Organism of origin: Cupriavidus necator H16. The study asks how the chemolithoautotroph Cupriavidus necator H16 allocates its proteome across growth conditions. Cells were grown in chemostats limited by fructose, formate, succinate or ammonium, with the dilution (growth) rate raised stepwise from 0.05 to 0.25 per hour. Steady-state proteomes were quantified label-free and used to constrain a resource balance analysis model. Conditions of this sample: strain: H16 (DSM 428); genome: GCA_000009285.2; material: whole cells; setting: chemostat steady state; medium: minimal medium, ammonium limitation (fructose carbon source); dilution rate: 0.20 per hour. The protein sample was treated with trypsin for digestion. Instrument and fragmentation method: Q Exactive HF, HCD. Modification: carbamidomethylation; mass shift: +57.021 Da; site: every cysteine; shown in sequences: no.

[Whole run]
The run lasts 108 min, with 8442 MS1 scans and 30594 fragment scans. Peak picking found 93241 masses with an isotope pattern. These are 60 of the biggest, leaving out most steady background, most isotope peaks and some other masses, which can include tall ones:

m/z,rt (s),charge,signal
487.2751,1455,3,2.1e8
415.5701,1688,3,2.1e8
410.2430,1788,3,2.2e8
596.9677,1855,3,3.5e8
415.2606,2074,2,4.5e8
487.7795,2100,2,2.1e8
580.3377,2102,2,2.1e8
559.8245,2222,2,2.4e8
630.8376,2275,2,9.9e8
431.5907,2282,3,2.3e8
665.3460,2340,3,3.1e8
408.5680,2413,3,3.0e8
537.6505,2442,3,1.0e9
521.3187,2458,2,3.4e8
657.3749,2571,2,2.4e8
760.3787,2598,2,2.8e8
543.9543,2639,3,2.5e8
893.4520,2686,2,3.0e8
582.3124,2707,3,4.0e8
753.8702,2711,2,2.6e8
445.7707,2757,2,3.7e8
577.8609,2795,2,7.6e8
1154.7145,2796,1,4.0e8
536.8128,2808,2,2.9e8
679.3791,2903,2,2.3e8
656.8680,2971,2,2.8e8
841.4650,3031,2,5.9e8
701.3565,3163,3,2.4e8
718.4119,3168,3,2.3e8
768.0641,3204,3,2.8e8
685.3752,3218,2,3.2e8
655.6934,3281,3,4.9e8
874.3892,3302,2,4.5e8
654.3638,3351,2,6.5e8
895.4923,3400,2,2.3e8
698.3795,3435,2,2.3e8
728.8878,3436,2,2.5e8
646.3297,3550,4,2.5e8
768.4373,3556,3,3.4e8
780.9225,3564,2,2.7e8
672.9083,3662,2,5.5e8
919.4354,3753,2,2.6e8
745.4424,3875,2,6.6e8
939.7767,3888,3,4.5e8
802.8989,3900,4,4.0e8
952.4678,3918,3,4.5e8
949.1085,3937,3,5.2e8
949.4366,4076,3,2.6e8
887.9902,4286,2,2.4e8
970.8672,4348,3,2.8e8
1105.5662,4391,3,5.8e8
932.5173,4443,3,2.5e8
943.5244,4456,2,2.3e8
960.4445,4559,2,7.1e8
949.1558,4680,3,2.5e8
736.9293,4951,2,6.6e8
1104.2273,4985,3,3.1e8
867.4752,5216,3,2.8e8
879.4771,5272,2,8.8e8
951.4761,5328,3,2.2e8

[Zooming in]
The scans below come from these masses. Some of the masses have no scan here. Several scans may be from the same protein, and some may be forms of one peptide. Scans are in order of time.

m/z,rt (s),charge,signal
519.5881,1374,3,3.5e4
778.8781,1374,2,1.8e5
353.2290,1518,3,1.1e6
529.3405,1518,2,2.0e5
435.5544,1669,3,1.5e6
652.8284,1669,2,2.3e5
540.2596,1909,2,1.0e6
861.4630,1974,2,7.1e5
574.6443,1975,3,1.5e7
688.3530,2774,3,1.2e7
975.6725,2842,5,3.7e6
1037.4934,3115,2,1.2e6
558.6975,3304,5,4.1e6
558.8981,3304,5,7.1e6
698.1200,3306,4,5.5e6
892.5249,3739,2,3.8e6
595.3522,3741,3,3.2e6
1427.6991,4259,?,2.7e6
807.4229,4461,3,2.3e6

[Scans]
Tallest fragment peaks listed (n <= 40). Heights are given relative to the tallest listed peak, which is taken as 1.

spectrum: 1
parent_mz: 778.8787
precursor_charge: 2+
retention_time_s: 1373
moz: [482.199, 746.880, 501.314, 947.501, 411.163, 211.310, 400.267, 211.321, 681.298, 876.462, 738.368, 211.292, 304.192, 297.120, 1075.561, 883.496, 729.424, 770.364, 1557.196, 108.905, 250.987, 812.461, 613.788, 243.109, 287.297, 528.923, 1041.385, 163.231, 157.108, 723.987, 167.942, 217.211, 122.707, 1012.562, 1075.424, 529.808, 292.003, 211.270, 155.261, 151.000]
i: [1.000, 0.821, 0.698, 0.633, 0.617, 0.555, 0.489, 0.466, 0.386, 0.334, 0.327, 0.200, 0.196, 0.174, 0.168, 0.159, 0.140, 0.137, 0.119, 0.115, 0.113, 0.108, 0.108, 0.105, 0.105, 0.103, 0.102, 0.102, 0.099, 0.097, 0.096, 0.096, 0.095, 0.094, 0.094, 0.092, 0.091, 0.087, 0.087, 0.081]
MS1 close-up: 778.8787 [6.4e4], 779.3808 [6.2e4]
Leading candidate: [Gln->pyro-Glu]-QGGANAQAM[Oxidation]LDTPRK 0.99
Identified fragments: 243.109 internal-GAN, 297.120 b4+, 400.267 y3+, 411.163 b5+, 482.199 b6+, 501.314 y4+, 681.298 b8+, 729.424 y6+, 746.880 precursor-CH4SO++, 770.364 precursor-NH3++, 812.461 y7-CH4SO+, 876.462 y7+, 883.496 y8-CH4SO+, 947.501 y8+, 1075.561 y9+

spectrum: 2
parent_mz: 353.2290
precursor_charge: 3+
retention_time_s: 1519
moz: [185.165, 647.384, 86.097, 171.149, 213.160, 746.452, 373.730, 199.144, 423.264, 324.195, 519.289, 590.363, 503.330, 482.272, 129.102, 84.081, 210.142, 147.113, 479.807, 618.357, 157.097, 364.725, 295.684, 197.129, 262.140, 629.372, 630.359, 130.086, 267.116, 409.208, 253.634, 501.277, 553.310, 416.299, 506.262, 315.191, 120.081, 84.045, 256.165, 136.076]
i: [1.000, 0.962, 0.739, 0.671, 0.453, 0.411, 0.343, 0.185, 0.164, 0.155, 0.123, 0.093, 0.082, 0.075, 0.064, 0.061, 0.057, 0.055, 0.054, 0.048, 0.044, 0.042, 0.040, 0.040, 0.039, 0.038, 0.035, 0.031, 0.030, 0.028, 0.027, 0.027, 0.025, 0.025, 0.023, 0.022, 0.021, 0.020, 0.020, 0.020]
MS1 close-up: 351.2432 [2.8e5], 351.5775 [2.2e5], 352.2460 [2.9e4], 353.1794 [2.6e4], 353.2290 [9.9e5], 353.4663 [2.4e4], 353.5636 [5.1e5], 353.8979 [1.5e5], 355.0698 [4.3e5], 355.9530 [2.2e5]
Leading candidate: VLVVGSSLRK 0.99
Identified fragments: 84.081 Imm-K-NH3, 86.097 Imm-L/I, 129.102 y1-H2O+, 130.086 y1-NH3+, 147.113 y1+, 157.097 internal-VG, 171.149 internal-VV-CO, 185.165 a2+, 199.144 internal-VV, 213.160 b2+, 256.165 internal-VVG, 295.684 y5++, 315.191 y6-H2O++, 324.195 y6++, 364.725 y7-H2O++, 373.730 y7++, 416.299 y3+, 423.264 y8++, 479.807 y9++, 503.330 y4+, 590.363 y5+, 629.372 y6-H2O+, 630.359 y6-NH3+, 647.384 y6+, 746.452 y7+

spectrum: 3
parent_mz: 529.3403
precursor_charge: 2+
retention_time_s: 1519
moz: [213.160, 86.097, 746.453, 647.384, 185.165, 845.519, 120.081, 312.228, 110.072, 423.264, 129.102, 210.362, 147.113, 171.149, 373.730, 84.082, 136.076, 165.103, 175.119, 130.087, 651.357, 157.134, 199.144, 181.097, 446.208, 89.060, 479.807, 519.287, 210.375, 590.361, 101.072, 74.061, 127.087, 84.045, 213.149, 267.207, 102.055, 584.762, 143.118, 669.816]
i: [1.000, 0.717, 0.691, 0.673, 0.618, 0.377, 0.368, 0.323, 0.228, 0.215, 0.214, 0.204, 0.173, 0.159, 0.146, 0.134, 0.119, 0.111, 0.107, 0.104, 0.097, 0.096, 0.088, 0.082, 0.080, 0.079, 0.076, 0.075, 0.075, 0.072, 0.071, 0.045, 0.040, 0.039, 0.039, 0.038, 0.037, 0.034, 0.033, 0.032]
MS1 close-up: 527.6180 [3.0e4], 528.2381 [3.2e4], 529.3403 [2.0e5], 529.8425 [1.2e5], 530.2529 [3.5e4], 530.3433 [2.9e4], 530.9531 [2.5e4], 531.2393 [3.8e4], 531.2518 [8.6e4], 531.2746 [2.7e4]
The same neutral mass as scan 2, in a different charge state and at about the same time. Recurring here: scan 2's b2+, y1+, y5+, y6+, y7+, y7++, y8++ and y9++.
Leading candidate: VLVVGSSLRK 0.99
Identified fragments: 84.082 Imm-K-NH3, 86.097 Imm-L/I, 129.102 y1-H2O+, 130.087 y1-NH3+, 147.113 y1+, 171.149 internal-VV-CO, 185.165 a2+, 199.144 internal-VV, 213.160 b2+, 312.228 b3+, 373.730 y7++, 423.264 y8++, 479.807 y9++, 590.361 y5+, 647.384 y6+, 746.453 y7+, 845.519 y8+

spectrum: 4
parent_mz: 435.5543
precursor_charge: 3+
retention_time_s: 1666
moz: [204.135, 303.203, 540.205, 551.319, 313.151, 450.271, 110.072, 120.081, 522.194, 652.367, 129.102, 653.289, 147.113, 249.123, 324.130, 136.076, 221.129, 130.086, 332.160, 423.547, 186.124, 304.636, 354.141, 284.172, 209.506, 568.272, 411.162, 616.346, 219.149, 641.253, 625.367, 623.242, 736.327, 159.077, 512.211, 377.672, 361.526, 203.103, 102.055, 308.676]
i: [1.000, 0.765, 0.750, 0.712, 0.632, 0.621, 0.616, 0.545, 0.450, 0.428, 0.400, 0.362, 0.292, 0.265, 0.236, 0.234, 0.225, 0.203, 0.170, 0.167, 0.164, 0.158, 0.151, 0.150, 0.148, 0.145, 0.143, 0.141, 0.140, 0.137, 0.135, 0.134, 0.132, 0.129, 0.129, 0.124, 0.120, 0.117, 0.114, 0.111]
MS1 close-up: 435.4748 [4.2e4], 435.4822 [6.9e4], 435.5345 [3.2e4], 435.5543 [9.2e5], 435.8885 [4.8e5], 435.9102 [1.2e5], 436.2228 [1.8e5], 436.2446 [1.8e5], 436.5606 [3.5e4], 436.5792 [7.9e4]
Leading candidate: GEHSEITTFVGK 0.99
Identified fragments: 102.055 Imm-E, 110.072 Imm-H, 120.081 Imm-F, 129.102 y1-H2O+, 130.086 y1-NH3+, 147.113 y1+, 159.077 a2+, 186.124 y2-H2O+, 203.103 internal-TT, 204.135 y2+, 221.129 internal-TF-CO, 249.123 internal-TF, 303.203 y3+, 324.130 b3+, 354.141 internal-EHS, 377.672 b7++, 411.162 b4+, 450.271 y4+, 512.211 a5+, 522.194 b5-H2O+, 540.205 b5+, 551.319 y5+, 652.367 y6+, 653.289 b6+, 736.327 b7-H2O+

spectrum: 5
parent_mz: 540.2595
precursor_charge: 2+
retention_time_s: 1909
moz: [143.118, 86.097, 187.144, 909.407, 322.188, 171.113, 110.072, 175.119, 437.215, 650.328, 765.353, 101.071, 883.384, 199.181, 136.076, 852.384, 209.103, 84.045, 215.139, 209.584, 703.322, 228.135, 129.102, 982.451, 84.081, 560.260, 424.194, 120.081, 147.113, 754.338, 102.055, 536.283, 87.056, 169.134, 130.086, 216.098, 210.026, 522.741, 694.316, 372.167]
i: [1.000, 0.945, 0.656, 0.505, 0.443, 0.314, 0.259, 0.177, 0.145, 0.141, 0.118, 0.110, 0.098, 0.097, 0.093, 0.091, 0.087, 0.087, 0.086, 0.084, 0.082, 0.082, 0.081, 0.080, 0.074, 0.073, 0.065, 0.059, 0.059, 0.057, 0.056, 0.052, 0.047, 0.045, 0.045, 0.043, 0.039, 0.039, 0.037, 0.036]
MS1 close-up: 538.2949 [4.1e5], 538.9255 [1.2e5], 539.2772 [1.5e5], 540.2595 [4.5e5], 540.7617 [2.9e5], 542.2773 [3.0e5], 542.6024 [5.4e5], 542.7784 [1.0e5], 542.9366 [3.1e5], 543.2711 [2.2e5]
Leading candidate: GLGSDNVDFR 0.99
Identified fragments: 86.097 Imm-L/I, 87.056 Imm-N, 120.081 Imm-F, 143.118 a2+, 171.113 b2+, 175.119 y1+, 228.135 b3+, 322.188 y2+, 437.215 y3+, 536.283 y4+, 650.328 y5+, 765.353 y6+, 852.384 y7+, 909.407 y8+

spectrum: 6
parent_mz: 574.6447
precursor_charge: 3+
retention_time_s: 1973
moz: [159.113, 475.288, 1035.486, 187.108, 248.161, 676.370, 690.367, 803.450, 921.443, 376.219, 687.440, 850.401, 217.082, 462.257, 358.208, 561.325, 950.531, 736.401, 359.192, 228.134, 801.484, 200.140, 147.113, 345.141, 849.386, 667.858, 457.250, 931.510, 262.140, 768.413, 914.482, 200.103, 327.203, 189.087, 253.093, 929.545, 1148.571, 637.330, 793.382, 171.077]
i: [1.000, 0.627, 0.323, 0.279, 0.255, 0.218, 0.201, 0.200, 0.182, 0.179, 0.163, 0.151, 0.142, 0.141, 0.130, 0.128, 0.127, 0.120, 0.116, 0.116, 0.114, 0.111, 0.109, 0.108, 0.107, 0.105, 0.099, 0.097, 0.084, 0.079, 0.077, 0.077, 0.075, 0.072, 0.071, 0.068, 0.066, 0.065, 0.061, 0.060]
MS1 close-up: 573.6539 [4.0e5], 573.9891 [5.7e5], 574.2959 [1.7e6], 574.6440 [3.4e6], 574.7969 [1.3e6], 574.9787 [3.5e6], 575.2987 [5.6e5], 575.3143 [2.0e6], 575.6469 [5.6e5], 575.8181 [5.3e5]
Leading candidate: SVSPHDGLGANLVVQTK 0.99
Identified fragments: 147.113 y1+, 159.113 a2+, 187.108 b2+, 200.140 internal-NL-CO, 228.134 internal-NL, 248.161 y2+, 253.093 internal-HD, 327.203 internal-NLV, 358.208 y3-H2O+, 359.192 y3-NH3+, 376.219 y3+, 475.288 y4+, 667.858 y13-NH3++, 676.370 y13++, 687.440 y6+, 768.413 y15++, 793.382 b8+, 801.484 y7+, 850.401 b9+, 921.443 b10+, 929.545 y9+, 1035.486 b11+, 1148.571 b12+
Probable co-eluting peptide: TDQLEVSIDK [z=2] - 217.082 b2+, 262.140 y2+, 345.141 b3+, 462.257 y4+, 561.325 y5+, 690.367 y6+, 803.450 y7+, 931.510 y8+

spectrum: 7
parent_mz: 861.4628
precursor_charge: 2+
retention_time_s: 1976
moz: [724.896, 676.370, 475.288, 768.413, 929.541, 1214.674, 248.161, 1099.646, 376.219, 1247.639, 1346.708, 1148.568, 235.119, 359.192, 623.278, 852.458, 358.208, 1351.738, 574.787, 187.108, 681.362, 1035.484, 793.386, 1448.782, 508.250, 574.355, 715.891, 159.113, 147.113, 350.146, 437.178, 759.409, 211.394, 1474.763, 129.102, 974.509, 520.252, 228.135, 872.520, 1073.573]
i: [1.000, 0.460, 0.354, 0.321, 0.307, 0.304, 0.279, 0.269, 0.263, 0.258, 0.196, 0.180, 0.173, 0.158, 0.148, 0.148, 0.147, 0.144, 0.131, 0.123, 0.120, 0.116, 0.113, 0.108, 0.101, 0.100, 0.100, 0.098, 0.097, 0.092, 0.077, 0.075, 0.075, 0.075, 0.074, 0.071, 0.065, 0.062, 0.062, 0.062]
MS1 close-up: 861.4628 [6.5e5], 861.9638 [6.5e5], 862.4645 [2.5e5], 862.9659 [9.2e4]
Same neutral mass as scan 6, in a different charge state and at about the same time. Shared peaks include scan 6's b12+, y1+, y2+, y3+, y4+, y9+, y13++ and y15++.
Leading candidate: SVSPHDGLGANLVVQTK 0.99
Identified fragments: 129.102 y1-H2O+, 147.113 y1+, 159.113 a2+, 187.108 b2+, 228.135 internal-NL, 235.119 internal-PH, 248.161 y2+, 350.146 internal-PHD, 358.208 y3-H2O+, 359.192 y3-NH3+, 376.219 y3+, 437.178 internal-SPHD, 475.288 y4+, 508.250 b5+, 520.252 internal-PHDGL, 574.355 y5+, 574.787 b12++, 623.278 b6+, 676.370 y13++, 715.891 y14-H2O++, 724.896 y14++, 759.409 y15-H2O++, 768.413 y15++, 793.386 b8+, 852.458 precursor-H2O++, 872.520 y8+, 929.541 y9+, 1035.484 b11+, 1099.646 y11+, 1148.568 b12+, 1214.674 y12+, 1247.639 b13+, 1346.708 b14+, 1351.738 y13+, 1448.782 y14+, 1474.763 b15+

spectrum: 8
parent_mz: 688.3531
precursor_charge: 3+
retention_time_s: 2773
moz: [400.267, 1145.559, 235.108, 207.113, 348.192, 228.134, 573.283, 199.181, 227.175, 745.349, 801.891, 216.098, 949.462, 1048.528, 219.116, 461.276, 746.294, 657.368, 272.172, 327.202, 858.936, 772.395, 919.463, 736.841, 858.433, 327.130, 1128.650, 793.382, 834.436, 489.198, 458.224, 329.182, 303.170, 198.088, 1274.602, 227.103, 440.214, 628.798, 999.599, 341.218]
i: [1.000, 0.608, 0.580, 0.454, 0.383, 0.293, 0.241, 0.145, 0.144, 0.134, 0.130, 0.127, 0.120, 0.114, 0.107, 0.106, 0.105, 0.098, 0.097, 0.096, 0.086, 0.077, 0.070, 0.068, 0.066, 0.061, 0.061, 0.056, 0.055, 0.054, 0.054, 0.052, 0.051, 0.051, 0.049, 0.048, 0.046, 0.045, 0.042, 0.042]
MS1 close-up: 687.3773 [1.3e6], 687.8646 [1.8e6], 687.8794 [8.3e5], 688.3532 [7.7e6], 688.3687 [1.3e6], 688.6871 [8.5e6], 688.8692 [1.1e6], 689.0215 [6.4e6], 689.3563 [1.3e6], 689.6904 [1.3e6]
Leading candidate: AYILLNTEPEFDAADPRK 0.99
Identified fragments: 198.088 internal-NT-H2O, 199.181 internal-IL-CO, 207.113 a2+, 216.098 internal-NT, 227.103 internal-EP, 227.175 internal-IL, 235.108 b2+, 329.182 internal-LNT, 341.218 internal-LLN, 348.192 b3+, 400.267 y3+, 458.224 internal-LNTE, 461.276 b4+, 489.198 internal-PEFD, 573.283 y10++, 628.798 y11-H2O++, 657.368 y6+, 736.841 y13-NH3++, 745.349 y13++, 772.395 y7+, 793.382 y14-NH3++, 801.891 y14++, 858.433 y15++, 858.936 y15++ iso1, 919.463 y8+, 1145.559 y10+, 1274.602 y11+
Probable co-eluting peptide: INVVDGFTVDAPK [z=2] - 228.134 b2+, 327.202 b3+, 834.436 y8+, 949.462 y9+, 1048.528 y10+

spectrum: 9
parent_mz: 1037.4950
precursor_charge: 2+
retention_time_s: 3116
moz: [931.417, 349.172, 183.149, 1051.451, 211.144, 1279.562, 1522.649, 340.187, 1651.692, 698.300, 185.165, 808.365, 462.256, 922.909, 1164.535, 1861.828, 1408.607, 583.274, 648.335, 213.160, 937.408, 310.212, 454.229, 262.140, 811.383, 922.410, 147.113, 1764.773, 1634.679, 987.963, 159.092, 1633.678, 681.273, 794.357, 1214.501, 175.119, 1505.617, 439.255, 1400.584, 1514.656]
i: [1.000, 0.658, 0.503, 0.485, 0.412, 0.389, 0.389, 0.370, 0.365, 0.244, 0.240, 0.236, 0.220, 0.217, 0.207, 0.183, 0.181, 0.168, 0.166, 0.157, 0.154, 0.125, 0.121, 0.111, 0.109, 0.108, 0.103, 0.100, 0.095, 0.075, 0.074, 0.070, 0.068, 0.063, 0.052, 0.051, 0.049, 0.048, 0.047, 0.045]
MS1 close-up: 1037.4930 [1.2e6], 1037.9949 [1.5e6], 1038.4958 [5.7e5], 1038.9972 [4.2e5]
Leading candidate: VLPLENEDINECWISDK 0.99
Identified fragments: 147.113 y1+, 159.092 Imm-W, 183.149 internal-LP-CO, 185.165 a2+, 211.144 internal-LP, 213.160 b2+, 262.140 y2+, 310.212 b3+, 340.187 internal-PLE, 349.172 y3+, 454.229 internal-PLEN, 462.256 y4+, 583.274 internal-PLENE, 648.335 y5+, 698.300 internal-PLENED, 808.365 y6+, 922.410 y15-H2O++, 922.909 y15-NH3++, 931.417 y15++, 937.408 y7+, 987.963 y16++, 1051.451 y8+, 1164.535 y9+, 1279.562 y10+, 1408.607 y11+, 1505.617 y12-NH3+, 1522.649 y12+, 1633.678 y13-H2O+, 1634.679 y13-H2O+ iso1, 1651.692 y13+, 1764.773 y14+, 1861.828 y15+

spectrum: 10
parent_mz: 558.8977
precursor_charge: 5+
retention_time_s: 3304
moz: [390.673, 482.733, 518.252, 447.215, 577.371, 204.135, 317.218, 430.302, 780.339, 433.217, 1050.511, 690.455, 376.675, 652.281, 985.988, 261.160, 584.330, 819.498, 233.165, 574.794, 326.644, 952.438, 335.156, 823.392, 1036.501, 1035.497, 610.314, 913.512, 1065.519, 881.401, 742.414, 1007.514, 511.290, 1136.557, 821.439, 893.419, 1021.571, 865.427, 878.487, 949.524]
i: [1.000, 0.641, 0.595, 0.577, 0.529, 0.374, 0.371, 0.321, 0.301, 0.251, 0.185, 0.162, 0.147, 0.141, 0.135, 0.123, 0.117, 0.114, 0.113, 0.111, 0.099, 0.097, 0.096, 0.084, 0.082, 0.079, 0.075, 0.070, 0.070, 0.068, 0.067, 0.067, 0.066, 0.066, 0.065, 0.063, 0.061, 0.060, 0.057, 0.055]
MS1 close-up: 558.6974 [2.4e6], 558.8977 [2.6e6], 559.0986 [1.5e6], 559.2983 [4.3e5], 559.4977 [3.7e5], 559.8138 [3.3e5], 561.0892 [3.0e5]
Leading candidate: RDHGADQIAALASPHSTLEELFLLGK selected as M+1 0.99
Identified fragments: 204.135 y2+, 233.165 internal-LF-CO, 261.160 internal-LF, 317.218 y3+, 326.644 b6++, 390.673 b7++, 430.302 y4+, 447.215 b8++, 482.733 b9++, 518.252 b10++, 574.794 b11++, 577.371 y5+, 610.314 b12++, 652.281 b6+, 690.455 y6+, 742.414 y13++, 780.339 b7+, 819.498 y7+, 821.439 y15++, 865.427 a8+, 893.419 b8+, 913.512 y17++, 985.988 b19++, 1035.497 b10+, 1036.501 b10+ iso1, 1050.511 b20++

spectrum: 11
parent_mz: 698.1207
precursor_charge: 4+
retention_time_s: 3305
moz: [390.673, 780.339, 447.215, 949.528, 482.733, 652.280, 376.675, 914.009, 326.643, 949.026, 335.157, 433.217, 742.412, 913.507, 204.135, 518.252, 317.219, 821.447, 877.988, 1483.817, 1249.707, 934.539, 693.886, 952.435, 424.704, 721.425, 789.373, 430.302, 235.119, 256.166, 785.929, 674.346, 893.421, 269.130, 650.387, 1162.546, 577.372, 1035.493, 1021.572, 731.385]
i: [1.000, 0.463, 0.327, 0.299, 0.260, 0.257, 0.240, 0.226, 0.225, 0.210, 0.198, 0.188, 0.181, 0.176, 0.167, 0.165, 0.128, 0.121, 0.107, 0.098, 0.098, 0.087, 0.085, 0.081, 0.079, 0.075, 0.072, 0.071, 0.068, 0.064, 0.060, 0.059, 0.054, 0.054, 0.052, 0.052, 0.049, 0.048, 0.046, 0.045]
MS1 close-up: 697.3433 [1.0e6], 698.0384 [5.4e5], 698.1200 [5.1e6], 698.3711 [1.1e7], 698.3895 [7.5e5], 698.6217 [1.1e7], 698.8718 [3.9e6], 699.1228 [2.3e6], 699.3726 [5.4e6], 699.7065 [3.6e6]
Leading candidate: RDHGADQIAALASPHSTLEELFLLGK 0.99
Identified fragments: 204.135 y2+, 235.119 internal-PH, 256.166 internal-IAA, 269.130 b5++, 317.219 y3+, 326.643 b6++, 390.673 b7++, 430.302 y4+, 447.215 b8++, 482.733 b9++, 518.252 b10++, 577.372 y5+, 652.280 b6+, 693.886 y12++, 742.412 y13++, 780.339 b7+, 785.929 y14++, 821.447 y15++, 877.988 y16++, 893.421 b8+, 913.507 y17++, 914.009 y17++ iso1, 949.026 y18++, 949.528 y18++ iso1, 1035.493 b10+, 1249.707 y11+, 1483.817 y13+

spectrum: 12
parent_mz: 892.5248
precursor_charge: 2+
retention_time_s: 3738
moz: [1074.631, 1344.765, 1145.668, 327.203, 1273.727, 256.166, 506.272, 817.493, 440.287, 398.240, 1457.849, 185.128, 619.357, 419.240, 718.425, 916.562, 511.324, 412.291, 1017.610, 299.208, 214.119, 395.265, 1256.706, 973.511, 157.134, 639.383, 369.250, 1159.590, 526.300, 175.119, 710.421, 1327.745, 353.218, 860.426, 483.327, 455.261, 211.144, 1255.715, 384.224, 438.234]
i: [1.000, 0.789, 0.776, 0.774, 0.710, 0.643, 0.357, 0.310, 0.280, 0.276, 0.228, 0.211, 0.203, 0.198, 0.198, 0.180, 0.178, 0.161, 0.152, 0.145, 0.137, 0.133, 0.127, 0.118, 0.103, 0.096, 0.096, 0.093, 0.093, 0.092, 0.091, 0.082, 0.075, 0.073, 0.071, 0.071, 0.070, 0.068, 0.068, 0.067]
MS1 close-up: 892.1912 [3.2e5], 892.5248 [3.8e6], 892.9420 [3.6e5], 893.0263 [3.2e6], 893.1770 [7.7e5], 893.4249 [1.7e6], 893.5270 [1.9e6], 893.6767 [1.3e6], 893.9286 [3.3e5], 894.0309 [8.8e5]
Leading candidate: ALAALAQAGTVVVLSPFR 0.99
Identified fragments: 157.134 a2+, 175.119 y1+, 185.128 b2+, 256.166 b3+, 299.208 a4+, 327.203 b4+, 369.250 internal-LAAL, 384.224 internal-ALAQ, 412.291 a5+, 419.240 y3+, 440.287 b5+, 483.327 a6+, 506.272 y4+, 511.324 b6+, 619.357 y5+, 639.383 b7+, 710.421 b8+, 718.425 y6+, 817.493 y7+, 916.562 y8+, 1017.610 y9+, 1074.631 y10+, 1145.668 y11+, 1255.715 y12-H2O+, 1256.706 y12-NH3+, 1273.727 y12+, 1327.745 y13-NH3+, 1344.765 y13+, 1457.849 y14+

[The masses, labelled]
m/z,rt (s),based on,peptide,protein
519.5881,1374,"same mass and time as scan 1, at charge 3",[Gln->pyro-Glu]-QGGANAQAM[Oxidation]LDTPRK,nuoG
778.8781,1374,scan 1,[Gln->pyro-Glu]-QGGANAQAM[Oxidation]LDTPRK,nuoG
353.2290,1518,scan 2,VLVVGSSLRK,nuoG
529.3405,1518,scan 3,VLVVGSSLRK,nuoG
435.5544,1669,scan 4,GEHSEITTFVGK,nuoG
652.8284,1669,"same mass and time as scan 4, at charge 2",GEHSEITTFVGK,nuoG
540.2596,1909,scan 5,GLGSDNVDFR,nuoG
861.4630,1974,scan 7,SVSPHDGLGANLVVQTK,nuoG
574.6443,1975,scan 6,SVSPHDGLGANLVVQTK,nuoG
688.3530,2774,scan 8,AYILLNTEPEFDAADPRK,nuoG
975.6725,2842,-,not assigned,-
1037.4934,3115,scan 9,VLPLENEDINECWISDK,nuoG
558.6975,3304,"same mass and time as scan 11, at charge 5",RDHGADQIAALASPHSTLEELFLLGK,nuoG
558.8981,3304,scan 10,RDHGADQIAALASPHSTLEELFLLGK selected as M+1,nuoG
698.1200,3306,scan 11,RDHGADQIAALASPHSTLEELFLLGK,nuoG
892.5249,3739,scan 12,ALAALAQAGTVVVLSPFR,nuoG
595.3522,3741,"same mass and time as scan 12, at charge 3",ALAALAQAGTVVVLSPFR,nuoG
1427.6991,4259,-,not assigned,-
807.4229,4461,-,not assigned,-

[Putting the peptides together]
- Scans 1, 2, 3, 4, 5, 6, 7, 8, 9, 10, 11 and 12: 9 peptides of NADH-quinone oxidoreductase (nuoG, Q0KCS4). These scans cover residues 172-183, 221-237, 244-260, 306-331, 335-344, 373-382 and 524-574 of its 788 residues.